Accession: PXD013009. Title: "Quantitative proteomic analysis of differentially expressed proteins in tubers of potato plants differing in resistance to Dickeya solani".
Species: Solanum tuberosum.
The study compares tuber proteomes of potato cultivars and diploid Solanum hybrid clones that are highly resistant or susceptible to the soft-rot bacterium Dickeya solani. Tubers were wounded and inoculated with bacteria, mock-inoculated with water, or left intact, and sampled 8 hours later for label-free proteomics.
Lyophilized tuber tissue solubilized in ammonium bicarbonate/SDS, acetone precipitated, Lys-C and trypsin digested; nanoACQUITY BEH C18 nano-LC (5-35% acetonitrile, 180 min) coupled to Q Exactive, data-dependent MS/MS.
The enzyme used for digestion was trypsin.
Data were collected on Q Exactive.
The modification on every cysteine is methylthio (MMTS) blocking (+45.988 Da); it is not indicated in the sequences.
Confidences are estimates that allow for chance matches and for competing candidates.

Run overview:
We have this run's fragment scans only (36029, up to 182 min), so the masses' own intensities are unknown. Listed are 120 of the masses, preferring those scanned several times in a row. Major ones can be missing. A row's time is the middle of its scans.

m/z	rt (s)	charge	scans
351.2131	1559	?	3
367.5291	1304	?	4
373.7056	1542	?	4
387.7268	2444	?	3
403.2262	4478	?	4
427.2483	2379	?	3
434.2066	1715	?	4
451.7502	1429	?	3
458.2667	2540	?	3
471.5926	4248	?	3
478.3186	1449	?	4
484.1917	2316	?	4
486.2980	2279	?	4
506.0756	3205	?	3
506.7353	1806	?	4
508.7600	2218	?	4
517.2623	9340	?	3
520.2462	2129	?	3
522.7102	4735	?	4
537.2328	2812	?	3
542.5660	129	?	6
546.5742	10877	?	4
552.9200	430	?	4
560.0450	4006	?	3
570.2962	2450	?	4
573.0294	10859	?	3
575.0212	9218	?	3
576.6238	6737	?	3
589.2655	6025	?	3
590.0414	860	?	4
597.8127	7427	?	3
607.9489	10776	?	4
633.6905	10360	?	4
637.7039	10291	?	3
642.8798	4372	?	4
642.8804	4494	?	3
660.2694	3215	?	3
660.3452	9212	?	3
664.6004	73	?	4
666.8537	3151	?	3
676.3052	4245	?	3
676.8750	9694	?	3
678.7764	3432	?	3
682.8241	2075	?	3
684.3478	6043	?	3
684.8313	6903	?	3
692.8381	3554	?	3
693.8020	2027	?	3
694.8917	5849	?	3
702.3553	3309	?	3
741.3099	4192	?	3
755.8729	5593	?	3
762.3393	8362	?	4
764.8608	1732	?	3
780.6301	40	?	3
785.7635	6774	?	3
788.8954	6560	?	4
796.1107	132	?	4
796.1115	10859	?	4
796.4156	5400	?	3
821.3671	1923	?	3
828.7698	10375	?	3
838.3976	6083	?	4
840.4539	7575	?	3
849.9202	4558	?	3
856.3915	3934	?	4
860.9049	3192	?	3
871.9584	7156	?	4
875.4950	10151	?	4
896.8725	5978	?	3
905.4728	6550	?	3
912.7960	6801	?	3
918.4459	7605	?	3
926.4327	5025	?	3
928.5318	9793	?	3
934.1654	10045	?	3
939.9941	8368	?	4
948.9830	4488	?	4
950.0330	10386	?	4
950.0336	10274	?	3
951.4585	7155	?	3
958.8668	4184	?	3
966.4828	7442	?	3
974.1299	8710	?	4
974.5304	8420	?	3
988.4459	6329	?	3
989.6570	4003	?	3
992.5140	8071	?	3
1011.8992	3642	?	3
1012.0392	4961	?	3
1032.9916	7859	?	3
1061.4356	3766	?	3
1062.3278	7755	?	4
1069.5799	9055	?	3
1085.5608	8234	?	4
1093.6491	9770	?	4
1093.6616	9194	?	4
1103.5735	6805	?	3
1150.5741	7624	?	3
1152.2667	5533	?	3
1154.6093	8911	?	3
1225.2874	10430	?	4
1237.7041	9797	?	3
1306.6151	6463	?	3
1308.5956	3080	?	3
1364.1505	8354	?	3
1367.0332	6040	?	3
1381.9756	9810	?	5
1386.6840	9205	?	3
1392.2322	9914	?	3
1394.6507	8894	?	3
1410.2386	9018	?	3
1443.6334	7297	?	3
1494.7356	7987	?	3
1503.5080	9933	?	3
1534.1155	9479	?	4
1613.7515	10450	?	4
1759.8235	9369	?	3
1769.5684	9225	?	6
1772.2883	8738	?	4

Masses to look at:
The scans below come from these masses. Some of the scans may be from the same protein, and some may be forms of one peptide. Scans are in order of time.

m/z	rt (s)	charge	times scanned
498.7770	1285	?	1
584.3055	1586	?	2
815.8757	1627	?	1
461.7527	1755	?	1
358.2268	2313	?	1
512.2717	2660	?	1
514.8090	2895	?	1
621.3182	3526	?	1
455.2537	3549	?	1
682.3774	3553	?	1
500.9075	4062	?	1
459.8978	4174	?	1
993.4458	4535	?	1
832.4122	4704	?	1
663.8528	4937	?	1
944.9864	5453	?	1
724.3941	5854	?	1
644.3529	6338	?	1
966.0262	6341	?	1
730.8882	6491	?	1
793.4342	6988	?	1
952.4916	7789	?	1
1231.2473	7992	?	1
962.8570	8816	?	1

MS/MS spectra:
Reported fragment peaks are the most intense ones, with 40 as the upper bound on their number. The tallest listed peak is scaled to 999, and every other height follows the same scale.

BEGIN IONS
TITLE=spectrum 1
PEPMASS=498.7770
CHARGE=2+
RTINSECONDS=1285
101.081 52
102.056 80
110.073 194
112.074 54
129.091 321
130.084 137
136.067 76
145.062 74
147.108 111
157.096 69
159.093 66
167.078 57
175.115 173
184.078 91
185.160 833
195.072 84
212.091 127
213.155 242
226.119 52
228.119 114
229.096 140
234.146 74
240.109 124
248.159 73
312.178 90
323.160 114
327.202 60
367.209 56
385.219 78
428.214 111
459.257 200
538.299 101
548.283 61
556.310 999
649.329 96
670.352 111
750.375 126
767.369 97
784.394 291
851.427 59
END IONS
ID: VINNPPQSK, near certain
From: (S)-ureidoglycine aminohydrolase cupin domain-containing protein (KY290_035227, A0ABQ7U6G8)
Matched peaks: y1-NH3 = 130.084; y2 = 234.146; b3 = 327.202; y4 = 459.257; b5 = 538.299; y5 = 556.310; y6 = 670.352; y7-NH3 = 767.369; y7 = 784.394

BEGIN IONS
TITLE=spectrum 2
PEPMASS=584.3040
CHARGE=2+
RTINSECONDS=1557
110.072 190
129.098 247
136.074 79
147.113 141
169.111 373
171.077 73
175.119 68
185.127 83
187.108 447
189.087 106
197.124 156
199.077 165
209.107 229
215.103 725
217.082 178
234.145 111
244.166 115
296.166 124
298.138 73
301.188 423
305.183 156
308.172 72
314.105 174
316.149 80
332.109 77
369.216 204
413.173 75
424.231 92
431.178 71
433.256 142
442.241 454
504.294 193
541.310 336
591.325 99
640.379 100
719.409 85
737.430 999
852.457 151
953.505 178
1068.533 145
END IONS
ID: VDTDPVVHASK, near certain
From: Heat shock protein 70kD (LOC102583475, M1CYA5)
Matched peaks: immonium H = 110.072; y1 = 147.113; a2 = 187.108; int(DT-CO) = 189.087; b2 = 215.103; int(DT) = 217.082; y2 = 234.145; b3-H2O = 298.138; y3 = 305.183; int(VHA) = 308.172; b3 = 316.149; int(DTD) = 332.109; y7 2+ = 369.216; y4-H2O = 424.231; b4 = 431.178; int(PVVH) = 433.256; y4 = 442.241; int(PVVHA) = 504.294; y5 = 541.310; int(PVVHAS) = 591.325; y6 = 640.379; y7 = 737.430; y8 = 852.457; y9 = 953.505; y10 = 1068.533

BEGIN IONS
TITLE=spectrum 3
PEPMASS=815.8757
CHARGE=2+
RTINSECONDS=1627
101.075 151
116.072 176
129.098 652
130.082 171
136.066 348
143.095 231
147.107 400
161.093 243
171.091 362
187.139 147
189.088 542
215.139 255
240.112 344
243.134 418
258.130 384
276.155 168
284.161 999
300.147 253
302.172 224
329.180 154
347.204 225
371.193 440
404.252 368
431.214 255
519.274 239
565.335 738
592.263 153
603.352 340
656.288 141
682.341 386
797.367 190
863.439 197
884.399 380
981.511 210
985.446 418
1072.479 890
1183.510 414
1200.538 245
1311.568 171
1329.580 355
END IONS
ID: STIEQSTSDYDKEK, near certain
From: Chaperonin CPN60-2, mitochondrial (KY290_037754, A0ABQ7TXP2)
Matched peaks: a2 = 161.093; b2 = 189.088; int(TI) = 215.139; int(IE) = 243.134; y2 = 276.155; b3-H2O = 284.161; b3 = 302.172; int(IEQ) = 371.193; y3 = 404.252; b4 = 431.214; y4 = 519.274; y10-NH3 2+ = 592.263; y11-H2O 2+ = 656.288; y5 = 682.341; y6 = 797.367; y7 = 884.399; y8 = 985.446; y9 = 1072.479; y10-NH3 = 1183.510; y10 = 1200.538; y11-H2O = 1311.568; y11 = 1329.580

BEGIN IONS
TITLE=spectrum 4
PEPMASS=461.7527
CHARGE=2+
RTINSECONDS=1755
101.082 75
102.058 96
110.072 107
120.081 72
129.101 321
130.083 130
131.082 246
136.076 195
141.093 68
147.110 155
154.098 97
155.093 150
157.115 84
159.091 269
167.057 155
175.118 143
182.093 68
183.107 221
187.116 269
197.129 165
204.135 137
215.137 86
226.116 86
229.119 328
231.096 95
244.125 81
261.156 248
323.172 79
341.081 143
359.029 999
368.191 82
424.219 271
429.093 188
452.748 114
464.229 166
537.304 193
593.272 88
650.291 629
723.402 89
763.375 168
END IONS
ID: QASVIYGGK, near certain
From: phenylalanine--tRNA ligase (KY290_003698, A0ABQ7WU47)
Matched peaks: y1-H2O = 129.101; immonium Y = 136.076; y1 = 147.110; b2-H2O = 182.093; y2 = 204.135; y3-NH3 = 244.125; y3 = 261.156; b4-H2O = 368.191; y4 = 424.219; parent-H2O 2+ = 452.748; y5 = 537.304; y7 = 723.402

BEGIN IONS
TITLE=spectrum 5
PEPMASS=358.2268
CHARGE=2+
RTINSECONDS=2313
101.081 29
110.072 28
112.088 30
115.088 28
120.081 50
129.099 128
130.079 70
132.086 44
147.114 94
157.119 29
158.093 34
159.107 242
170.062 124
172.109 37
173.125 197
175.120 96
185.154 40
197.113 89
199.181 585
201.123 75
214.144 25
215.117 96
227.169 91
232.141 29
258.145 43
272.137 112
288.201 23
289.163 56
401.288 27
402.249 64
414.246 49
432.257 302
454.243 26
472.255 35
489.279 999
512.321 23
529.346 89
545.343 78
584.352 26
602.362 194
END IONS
ID: ILSLGGR, near certain
From: PH domain-containing protein (KY290_024546, A0ABQ7UQZ1)
Matched peaks: immonium R-NH3 = 112.088; y1-NH3 = 158.093; y1 = 175.120; a2 = 199.181; int(LS) = 201.123; y2-NH3 = 215.117; y2 = 232.141; int(SLG) = 258.145; y3-NH3 = 272.137; y3 = 289.163; y4 = 402.249; y5-NH3 = 472.255; y5 = 489.279; y6-H2O = 584.352; y6 = 602.362

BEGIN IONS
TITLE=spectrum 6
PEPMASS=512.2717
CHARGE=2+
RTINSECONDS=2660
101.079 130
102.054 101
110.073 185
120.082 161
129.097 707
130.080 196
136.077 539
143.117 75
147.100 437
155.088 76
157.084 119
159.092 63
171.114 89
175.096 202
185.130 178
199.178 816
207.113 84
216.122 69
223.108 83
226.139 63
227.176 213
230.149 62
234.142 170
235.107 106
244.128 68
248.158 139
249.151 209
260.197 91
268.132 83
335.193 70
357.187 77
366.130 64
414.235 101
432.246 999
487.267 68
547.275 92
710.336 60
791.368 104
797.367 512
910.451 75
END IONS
ID: LLSYDPSTK, near certain
From: Strictosidine synthase conserved region domain-containing protein (LOC102588958, M0ZMP4)
Matched peaks: immonium Y = 136.077; a2 = 199.178; b2 = 227.176; y2-H2O = 230.149; y2 = 248.158; y3 = 335.193; int(SYD) = 366.130; y4-H2O = 414.235; y4 = 432.246; y5 = 547.275; y6 = 710.336; y7 = 797.367; y8 = 910.451

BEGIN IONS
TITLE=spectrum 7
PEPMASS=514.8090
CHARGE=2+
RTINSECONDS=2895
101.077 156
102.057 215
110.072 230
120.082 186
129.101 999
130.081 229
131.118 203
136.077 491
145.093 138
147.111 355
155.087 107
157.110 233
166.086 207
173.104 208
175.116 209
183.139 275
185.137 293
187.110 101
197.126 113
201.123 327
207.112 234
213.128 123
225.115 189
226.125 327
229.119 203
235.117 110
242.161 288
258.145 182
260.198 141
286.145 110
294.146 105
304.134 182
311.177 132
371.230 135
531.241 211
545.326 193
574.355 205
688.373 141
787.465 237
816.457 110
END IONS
ID: IQNVGASLVK, likely
From: Chaperonin CPN60-2, mitochondrial (KY290_037754, A0ABQ7TXP2), if the peptide is right
Matched peaks: y1-H2O = 129.101; y1 = 147.111; y6 = 574.355; y8 = 787.465

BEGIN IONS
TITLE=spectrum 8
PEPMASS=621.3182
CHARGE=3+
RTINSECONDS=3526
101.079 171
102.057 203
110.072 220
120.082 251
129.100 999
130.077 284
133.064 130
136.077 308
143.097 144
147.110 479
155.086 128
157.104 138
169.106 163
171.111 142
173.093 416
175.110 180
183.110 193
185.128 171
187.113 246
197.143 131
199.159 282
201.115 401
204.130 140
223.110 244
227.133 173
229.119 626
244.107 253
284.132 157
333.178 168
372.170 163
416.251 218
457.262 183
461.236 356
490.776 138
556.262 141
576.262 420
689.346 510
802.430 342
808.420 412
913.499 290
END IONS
ID: EATISKDDTVILDGAGEK, very likely
From: Chaperonin CPN60-2, mitochondrial (KY290_037754, A0ABQ7TXP2)
Matched peaks: a1 = 102.057; y1 = 147.110; a2 = 173.093; y3 = 333.178; y5 = 461.236; y6 = 576.262; y7 = 689.346; y8 = 802.430

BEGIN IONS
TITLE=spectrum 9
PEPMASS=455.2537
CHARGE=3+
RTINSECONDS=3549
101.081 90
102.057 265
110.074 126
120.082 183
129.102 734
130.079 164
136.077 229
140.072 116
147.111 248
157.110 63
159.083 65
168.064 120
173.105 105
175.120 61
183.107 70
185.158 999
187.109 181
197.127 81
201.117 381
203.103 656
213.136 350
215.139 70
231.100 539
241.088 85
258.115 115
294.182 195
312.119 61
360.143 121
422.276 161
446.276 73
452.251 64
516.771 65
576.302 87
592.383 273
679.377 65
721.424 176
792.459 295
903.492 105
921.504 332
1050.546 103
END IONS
ID: VLTEEAEGLKFK, near certain
From: Strictosidine synthase conserved region domain-containing protein (LOC102588958, M0ZMP4)
Matched peaks: immonium E = 102.057; immonium F = 120.082; y1-H2O = 129.102; y1 = 147.111; y2 = 294.182; int(TEE) = 360.143; y3 = 422.276; int(GLKF) = 446.276; y8-H2O 2+ = 452.251; y9-H2O 2+ = 516.771; y10 2+ = 576.302; y5 = 592.383; y6 = 721.424; y7 = 792.459; y8-H2O = 903.492; y8 = 921.504; y9 = 1050.546

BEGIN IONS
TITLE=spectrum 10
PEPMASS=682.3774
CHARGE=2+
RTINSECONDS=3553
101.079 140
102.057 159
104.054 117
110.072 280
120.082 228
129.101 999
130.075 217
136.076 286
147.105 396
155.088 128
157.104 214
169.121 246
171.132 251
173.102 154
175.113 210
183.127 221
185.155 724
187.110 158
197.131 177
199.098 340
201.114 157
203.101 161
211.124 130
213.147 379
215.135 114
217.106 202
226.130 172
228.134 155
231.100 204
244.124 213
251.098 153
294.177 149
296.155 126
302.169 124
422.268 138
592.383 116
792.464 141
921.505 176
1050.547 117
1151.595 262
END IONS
Same neutral mass as scan 9, at another charge and at about the same time. The peaks in common include scan 9's y5, y7, y8 and y9.
ID: VLTEEAEGLKFK, very likely
From: Strictosidine synthase conserved region domain-containing protein (LOC102588958, M0ZMP4)
Matched peaks: immonium F = 120.082; y1-H2O = 129.101; y5 = 592.383; y7 = 792.464; y8 = 921.505; y9 = 1050.547; y10 = 1151.595

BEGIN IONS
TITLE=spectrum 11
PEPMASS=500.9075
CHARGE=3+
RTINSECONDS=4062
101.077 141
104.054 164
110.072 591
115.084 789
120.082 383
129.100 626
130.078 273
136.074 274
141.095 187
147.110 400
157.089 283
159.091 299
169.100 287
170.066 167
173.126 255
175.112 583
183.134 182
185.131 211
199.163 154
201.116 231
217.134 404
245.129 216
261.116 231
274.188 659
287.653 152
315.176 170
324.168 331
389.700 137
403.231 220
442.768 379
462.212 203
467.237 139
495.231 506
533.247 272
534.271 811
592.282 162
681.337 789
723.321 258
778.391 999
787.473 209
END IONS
ID: GTQHAPMPFMEVR, near certain
From: Heat shock protein 70kD (LOC102583475, M1CYA5)
Matched peaks: immonium M = 104.054; immonium H = 110.072; immonium F = 120.082; int(PF-CO) = 217.134; int(PF) = 245.129; y2 = 274.188; y6 2+ = 389.700; y3 = 403.231; a5 = 467.237; b5 = 495.231; y4 = 534.271; b6 = 592.282; y5 = 681.337; b7 = 723.321; y6 = 778.391

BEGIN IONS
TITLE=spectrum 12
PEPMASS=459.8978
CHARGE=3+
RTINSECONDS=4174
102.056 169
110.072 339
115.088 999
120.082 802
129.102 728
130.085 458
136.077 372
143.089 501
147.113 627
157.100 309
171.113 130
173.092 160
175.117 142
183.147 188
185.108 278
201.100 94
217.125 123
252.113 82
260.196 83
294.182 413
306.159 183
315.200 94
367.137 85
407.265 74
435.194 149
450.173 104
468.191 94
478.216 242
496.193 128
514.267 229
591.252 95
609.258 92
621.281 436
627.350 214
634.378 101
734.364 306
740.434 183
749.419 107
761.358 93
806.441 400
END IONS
ID: AAEDNHLLGYFK, very likely
From: Heat shock protein 70kD (LOC102583475, M1CYA5)
Matched peaks: immonium E = 102.056; immonium H = 110.072; a2 = 115.088; immonium F = 120.082; y1-H2O = 129.102; y1-NH3 = 130.085; immonium Y = 136.077; y1 = 147.113; int(LG) = 171.113; y2 = 294.182; int(DNH) = 367.137; y4 = 514.267; y5 = 627.350; y6 = 740.434

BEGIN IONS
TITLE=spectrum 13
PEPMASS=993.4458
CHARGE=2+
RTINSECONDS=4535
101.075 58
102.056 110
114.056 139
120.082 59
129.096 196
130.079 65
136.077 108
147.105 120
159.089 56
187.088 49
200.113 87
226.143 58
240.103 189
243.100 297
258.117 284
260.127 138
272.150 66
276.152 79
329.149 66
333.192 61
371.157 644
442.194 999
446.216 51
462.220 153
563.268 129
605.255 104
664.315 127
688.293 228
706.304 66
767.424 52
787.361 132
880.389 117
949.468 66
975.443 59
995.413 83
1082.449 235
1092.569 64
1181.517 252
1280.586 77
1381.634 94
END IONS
ID: [+42.0106]-AEQAYTVVSDSETTGEEK, near certain
From: Heat shock protein 70kD (LOC102583475, M1CYA5)
Matched peaks: immonium E = 102.056; b1 = 114.056; immonium Y = 136.077; b2 = 243.100; b3 = 371.157; b4 = 442.194; y4 = 462.220; y5 = 563.268; b5 = 605.255; y6 = 664.315; b6-H2O = 688.293; b6 = 706.304; b7-H2O = 787.361; y8 = 880.389; y9 = 995.413; y10 = 1082.449; y11 = 1181.517; y12 = 1280.586; y13 = 1381.634

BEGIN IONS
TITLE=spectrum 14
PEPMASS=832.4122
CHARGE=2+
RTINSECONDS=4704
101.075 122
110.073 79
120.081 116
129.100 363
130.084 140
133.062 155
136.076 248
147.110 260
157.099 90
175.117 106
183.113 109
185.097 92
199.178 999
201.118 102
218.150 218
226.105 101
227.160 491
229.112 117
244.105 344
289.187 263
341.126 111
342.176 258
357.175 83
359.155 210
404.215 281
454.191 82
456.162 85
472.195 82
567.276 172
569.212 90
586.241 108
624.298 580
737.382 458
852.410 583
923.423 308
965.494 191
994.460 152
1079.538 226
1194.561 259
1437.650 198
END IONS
ID: LLDQDNLDLGYDAAK, near certain
From: Chaperonin CPN60-2, mitochondrial (KY290_037754, A0ABQ7TXP2)
Matched peaks: immonium Y = 136.076; y1 = 147.110; a2 = 199.178; y2 = 218.150; y3 = 289.187; int(LDQ) = 357.175; y4 = 404.215; y5 = 567.276; y6 = 624.298; y7 = 737.382; y8 = 852.410; y9 = 965.494; y10 = 1079.538; y11 = 1194.561; y13 = 1437.650

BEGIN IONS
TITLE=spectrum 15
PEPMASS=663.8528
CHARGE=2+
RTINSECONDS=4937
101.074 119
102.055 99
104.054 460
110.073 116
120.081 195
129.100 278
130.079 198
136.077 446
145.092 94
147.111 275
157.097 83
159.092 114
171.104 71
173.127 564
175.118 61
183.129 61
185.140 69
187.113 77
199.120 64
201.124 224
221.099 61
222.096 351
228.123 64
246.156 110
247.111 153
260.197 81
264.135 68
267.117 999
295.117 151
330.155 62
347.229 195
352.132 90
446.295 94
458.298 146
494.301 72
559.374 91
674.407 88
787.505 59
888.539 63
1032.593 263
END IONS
ID: MYGSTLDLVTVK, near certain
From: Heat shock protein 70kD (LOC102583475, M1CYA5)
Matched peaks: immonium M = 104.054; immonium Y = 136.077; y1 = 147.111; int(VT-CO) = 173.127; int(VT) = 201.124; a2 = 267.117; b2 = 295.117; y3 = 347.229; b3 = 352.132; y4 = 446.295; y5 = 559.374; y6 = 674.407; y7 = 787.505; y8 = 888.539; y10 = 1032.593

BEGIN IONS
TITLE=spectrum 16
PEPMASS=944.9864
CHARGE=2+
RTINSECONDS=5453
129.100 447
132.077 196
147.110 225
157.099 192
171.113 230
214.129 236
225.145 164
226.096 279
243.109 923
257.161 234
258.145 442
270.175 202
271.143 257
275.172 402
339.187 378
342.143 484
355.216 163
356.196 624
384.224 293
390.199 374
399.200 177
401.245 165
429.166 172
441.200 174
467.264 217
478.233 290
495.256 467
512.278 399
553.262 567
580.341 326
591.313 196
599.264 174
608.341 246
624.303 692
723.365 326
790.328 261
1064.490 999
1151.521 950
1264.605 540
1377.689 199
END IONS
ID: IGVNQLLSPEDVAYDQK, near certain
From: Strictosidine synthase conserved region domain-containing protein (LOC102588958, M0ZMP4)
Matched peaks: int(GV) = 157.099; b2 = 171.113; int(NQ) = 243.109; y2-H2O = 257.161; y2-NH3 = 258.145; y2 = 275.172; b4 = 384.224; y3 = 390.199; int(GVNQ) = 399.200; int(PEDV) = 441.200; b5-NH3 = 495.256; b5 = 512.278; y4 = 553.262; b6-NH3 = 608.341; y5 = 624.303; y6 = 723.365; y9 = 1064.490; y10 = 1151.521; y11 = 1264.605; y12 = 1377.689

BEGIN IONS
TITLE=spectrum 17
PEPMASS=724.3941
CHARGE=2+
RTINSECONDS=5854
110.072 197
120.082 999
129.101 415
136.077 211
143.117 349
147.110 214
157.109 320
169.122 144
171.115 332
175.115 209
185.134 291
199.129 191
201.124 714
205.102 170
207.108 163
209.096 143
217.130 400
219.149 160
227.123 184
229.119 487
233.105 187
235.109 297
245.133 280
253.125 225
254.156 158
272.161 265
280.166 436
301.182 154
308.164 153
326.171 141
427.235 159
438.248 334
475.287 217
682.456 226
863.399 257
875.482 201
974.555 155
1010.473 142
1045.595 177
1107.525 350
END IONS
ID: GITMAVDSVVTNLK, near certain
From: Chaperonin CPN60-2, mitochondrial (KY290_037754, A0ABQ7TXP2)
Matched peaks: y1-H2O = 129.101; a2 = 143.117; y1 = 147.110; b2 = 171.115; b3 = 272.161; y8 2+ = 438.248; y4 = 475.287; y8 = 875.482; y9 = 974.555; y10 = 1045.595

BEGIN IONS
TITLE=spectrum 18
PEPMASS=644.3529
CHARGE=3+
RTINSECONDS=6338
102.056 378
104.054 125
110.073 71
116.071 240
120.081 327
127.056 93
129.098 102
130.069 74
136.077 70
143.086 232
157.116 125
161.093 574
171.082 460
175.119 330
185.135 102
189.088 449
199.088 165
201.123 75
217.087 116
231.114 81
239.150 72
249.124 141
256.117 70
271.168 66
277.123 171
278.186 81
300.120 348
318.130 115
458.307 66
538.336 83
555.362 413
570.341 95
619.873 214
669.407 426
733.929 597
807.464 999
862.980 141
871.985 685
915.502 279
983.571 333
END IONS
ID: TSEFEVVRPSLMPGLLR, near certain
From: phenylalanine--tRNA ligase (KY290_003698, A0ABQ7WU47)
Matched peaks: immonium E = 102.056; immonium M = 104.054; immonium F = 120.081; a2 = 161.093; y1 = 175.119; b2 = 189.088; int(SL) = 201.123; y5 2+ = 278.186; b3-H2O = 300.120; b3 = 318.130; y4 = 458.307; y5-NH3 = 538.336; y5 = 555.362; y10 2+ = 570.341; y11 2+ = 619.873; y12 2+ = 669.407; y13 2+ = 733.929; y14 2+ = 807.464; y15-H2O 2+ = 862.980; y15 2+ = 871.985; y16 2+ = 915.502; y9 = 983.571

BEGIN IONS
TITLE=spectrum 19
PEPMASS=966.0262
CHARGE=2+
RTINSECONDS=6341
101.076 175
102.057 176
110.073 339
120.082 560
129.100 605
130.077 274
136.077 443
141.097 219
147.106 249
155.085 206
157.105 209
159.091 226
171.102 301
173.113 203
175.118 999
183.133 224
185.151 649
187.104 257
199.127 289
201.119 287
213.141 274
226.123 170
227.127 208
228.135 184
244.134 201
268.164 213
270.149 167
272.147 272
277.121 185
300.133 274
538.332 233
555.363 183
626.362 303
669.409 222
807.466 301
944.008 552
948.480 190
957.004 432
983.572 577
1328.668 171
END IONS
The same neutral mass as scan 18, in a different charge state and at about the same time. Recurring here: scan 18's y1, y5, y9, y12 2+ and y14 2+.
ID: TSEFEVVRPSLMPGLLR, very likely
From: phenylalanine--tRNA ligase (KY290_003698, A0ABQ7WU47)
Matched peaks: immonium E = 102.057; immonium F = 120.082; y1 = 175.118; int(PGL) = 268.164; y5-NH3 = 538.332; y5 = 555.363; y12 2+ = 669.409; y14 2+ = 807.466; b8 = 948.480; y9 = 983.572

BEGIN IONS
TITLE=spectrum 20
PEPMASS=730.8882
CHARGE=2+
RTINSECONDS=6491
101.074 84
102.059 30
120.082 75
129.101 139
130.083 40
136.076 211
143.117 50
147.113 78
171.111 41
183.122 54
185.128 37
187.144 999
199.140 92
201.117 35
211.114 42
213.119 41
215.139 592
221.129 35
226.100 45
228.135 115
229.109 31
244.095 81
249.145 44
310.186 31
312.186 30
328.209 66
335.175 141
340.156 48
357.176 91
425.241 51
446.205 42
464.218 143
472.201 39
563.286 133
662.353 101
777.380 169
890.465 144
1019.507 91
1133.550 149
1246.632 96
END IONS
ID: TLLNELDVVEGMK, near certain
From: Chaperonin CPN60-2, mitochondrial (KY290_037754, A0ABQ7TXP2)
Matched peaks: y1-H2O = 129.101; y1 = 147.113; a2 = 187.144; b2 = 215.139; int(LN) = 228.135; int(NE) = 244.095; y3 = 335.175; int(LNE) = 357.176; b4-NH3 = 425.241; y4-H2O = 446.205; y4 = 464.218; int(NELD) = 472.201; y5 = 563.286; y6 = 662.353; y7 = 777.380; y8 = 890.465; y9 = 1019.507; y10 = 1133.550; y11 = 1246.632

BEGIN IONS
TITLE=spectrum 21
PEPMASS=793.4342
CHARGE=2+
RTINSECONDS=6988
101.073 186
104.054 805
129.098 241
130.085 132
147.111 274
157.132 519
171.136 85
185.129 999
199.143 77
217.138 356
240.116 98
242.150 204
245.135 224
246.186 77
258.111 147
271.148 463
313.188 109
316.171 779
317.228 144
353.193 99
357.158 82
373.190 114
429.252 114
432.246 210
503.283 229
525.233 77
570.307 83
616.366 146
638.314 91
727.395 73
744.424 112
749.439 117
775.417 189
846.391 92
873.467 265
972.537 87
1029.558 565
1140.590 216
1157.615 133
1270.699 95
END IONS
ID: ALMLQGVEQLADAVK, near certain
From: Chaperonin CPN60-2, mitochondrial (KY290_037754, A0ABQ7TXP2)
Matched peaks: immonium M = 104.054; y1-NH3 = 130.085; y1 = 147.111; a2 = 157.132; b2 = 185.129; int(LQ) = 242.150; int(EQ) = 258.111; int(QLA) = 313.188; b3 = 316.171; int(MLQ) = 373.190; b4 = 429.252; y4 = 432.246; y5 = 503.283; y11-H2O 2+ = 570.307; y6 = 616.366; y7-NH3 = 727.395; y7 = 744.424; y8 = 873.467; y9 = 972.537; y10 = 1029.558; y11-NH3 = 1140.590; y11 = 1157.615; y12 = 1270.699

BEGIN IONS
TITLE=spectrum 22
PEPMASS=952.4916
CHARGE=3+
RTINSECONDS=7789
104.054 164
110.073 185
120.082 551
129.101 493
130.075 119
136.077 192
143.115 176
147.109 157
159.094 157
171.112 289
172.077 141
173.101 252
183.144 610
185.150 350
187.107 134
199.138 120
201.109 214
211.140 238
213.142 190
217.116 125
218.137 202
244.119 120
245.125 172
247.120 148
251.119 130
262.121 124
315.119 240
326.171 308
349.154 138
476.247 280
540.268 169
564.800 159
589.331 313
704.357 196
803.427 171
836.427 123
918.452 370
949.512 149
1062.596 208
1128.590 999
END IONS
ID: VATQDAIHLLSFNMSVPIDVDLGNGTK, very likely
From: Heat shock protein 70kD (LOC102583475, M1CYA5)
Matched peaks: immonium M = 104.054; immonium H = 110.073; immonium F = 120.082; y1-H2O = 129.101; b2 = 171.112; int(SV) = 187.107; y4-H2O 2+ = 201.109; int(FN) = 262.121; int(PID) = 326.171; int(SFN) = 349.154; y5 = 476.247; int(PIDVD) = 540.268; y11 2+ = 564.800; y6 = 589.331; y7 = 704.357; y8 = 803.427; b8 = 836.427; y9 = 918.452; b9 = 949.512; b10 = 1062.596; y11 = 1128.590

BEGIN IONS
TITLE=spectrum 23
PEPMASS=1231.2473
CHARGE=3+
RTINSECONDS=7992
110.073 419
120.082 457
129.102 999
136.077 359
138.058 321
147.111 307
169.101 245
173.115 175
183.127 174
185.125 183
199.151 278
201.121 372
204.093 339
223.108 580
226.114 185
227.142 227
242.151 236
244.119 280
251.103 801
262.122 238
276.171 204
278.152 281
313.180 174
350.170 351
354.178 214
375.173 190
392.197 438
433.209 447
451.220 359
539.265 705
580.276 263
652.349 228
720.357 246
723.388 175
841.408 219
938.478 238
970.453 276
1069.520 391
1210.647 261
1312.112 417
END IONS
ID: SYVTFKDEVPAGGVSDELAHEYDMLSGAAIFNMK, very likely
From: Heat shock protein 70kD (LOC102583475, M1CYA5)
Matched peaks: immonium H = 110.073; immonium F = 120.082; y1-H2O = 129.102; immonium Y = 136.077; y1 = 147.111; int(VT) = 201.121; a2 = 223.108; b2 = 251.103; int(FK) = 276.171; y2 = 278.152; b3 = 350.170; y3-NH3 = 375.173; y3 = 392.197; b4-H2O = 433.209; b4 = 451.220; y4 = 539.265; b5-H2O = 580.276; y5 = 652.349; y6 = 723.388; b7 = 841.408; y9 = 938.478; b8 = 970.453; b9 = 1069.520; y25 2+ = 1312.112

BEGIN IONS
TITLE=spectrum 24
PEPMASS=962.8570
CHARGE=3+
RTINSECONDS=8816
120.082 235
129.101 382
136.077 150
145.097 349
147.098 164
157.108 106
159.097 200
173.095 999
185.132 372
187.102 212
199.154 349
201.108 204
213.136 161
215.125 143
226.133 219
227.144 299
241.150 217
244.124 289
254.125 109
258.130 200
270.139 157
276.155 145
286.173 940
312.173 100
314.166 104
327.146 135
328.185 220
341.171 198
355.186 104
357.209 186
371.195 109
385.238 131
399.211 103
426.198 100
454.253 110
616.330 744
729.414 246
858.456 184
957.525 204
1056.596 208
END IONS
ID: TALVDAASVSSLLTTTEAVVVELPKDEK, very likely
From: Chaperonin CPN60-2, mitochondrial (KY290_037754, A0ABQ7TXP2)
Matched peaks: y1-H2O = 129.101; a2 = 145.097; b2 = 173.095; y2 = 276.155; b3 = 286.173; int(LVD) = 328.185; y5 = 616.330; y6 = 729.414; y7 = 858.456; y8 = 957.525; y9 = 1056.596

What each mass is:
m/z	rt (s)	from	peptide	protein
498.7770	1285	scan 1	VINNPPQSK	(S)-ureidoglycine aminohydrolase cupin domain-containing protein (A0ABQ7U6G8)
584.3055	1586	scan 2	VDTDPVVHASK	Heat shock protein 70kD (M1CYA5)
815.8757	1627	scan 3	STIEQSTSDYDKEK	Chaperonin CPN60-2, mitochondrial (A0ABQ7TXP2)
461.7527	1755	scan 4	QASVIYGGK	phenylalanine--tRNA ligase (A0ABQ7WU47)
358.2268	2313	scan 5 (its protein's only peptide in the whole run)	ILSLGGR	PH domain-containing protein (A0ABQ7UQZ1) (rests on one peptide)
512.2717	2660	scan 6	LLSYDPSTK	Strictosidine synthase conserved region domain-containing protein (M0ZMP4)
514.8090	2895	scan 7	IQNVGASLVK (uncertain)	Chaperonin CPN60-2, mitochondrial (A0ABQ7TXP2), if the peptide is right
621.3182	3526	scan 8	EATISKDDTVILDGAGEK	Chaperonin CPN60-2, mitochondrial (A0ABQ7TXP2)
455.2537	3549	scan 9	VLTEEAEGLKFK	Strictosidine synthase conserved region domain-containing protein (M0ZMP4)
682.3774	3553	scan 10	VLTEEAEGLKFK	Strictosidine synthase conserved region domain-containing protein (M0ZMP4)
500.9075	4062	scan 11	GTQHAPMPFMEVR	Heat shock protein 70kD (M1CYA5)
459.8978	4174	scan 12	AAEDNHLLGYFK	Heat shock protein 70kD (M1CYA5)
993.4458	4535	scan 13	[+42.0106]-AEQAYTVVSDSETTGEEK	Heat shock protein 70kD (M1CYA5)
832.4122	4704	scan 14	LLDQDNLDLGYDAAK	Chaperonin CPN60-2, mitochondrial (A0ABQ7TXP2)
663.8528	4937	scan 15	MYGSTLDLVTVK	Heat shock protein 70kD (M1CYA5)
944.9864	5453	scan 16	IGVNQLLSPEDVAYDQK	Strictosidine synthase conserved region domain-containing protein (M0ZMP4)
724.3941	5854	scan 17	GITMAVDSVVTNLK	Chaperonin CPN60-2, mitochondrial (A0ABQ7TXP2)
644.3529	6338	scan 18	TSEFEVVRPSLMPGLLR	phenylalanine--tRNA ligase (A0ABQ7WU47)
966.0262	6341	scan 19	TSEFEVVRPSLMPGLLR	phenylalanine--tRNA ligase (A0ABQ7WU47)
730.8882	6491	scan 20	TLLNELDVVEGMK	Chaperonin CPN60-2, mitochondrial (A0ABQ7TXP2)
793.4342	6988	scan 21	ALMLQGVEQLADAVK	Chaperonin CPN60-2, mitochondrial (A0ABQ7TXP2)
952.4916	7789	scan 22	VATQDAIHLLSFNMSVPIDVDLGNGTK	Heat shock protein 70kD (M1CYA5)
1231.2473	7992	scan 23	SYVTFKDEVPAGGVSDELAHEYDMLSGAAIFNMK	Heat shock protein 70kD (M1CYA5)
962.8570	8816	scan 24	TALVDAASVSSLLTTTEAVVVELPKDEK	Chaperonin CPN60-2, mitochondrial (A0ABQ7TXP2)

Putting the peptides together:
- Scans 2, 11, 12, 13, 15, 22 and 23: 7 peptides of Heat shock protein 70kD (LOC102583475, M1CYA5). These scans cover residues 2-19, 62-95, 101-111, 297-323, 481-492, 528-540 and 558-569 of its 573 residues.
- Scans 3, 8, 14, 17, 20, 21 and 24: 7 peptides of Chaperonin CPN60-2, mitochondrial (KY290_037754, A0ABQ7TXP2). These scans cover residues 45-59, 150-163, 213-225, 353-370, 382-395, 500-514 and 534-561 of its 579 residues. Scan 7 may belong here too.
- Scans 4, 18 and 19: 2 peptides of phenylalanine--tRNA ligase (KY290_003698, A0ABQ7WU47). These scans cover residues 445-461 and 551-559 of its 592 residues.
- Scans 6, 9, 10 and 16: 3 peptides of Strictosidine synthase conserved region domain-containing protein (LOC102588958, M0ZMP4). These scans cover residues 63-79, 148-159 and 199-207 of its 374 residues.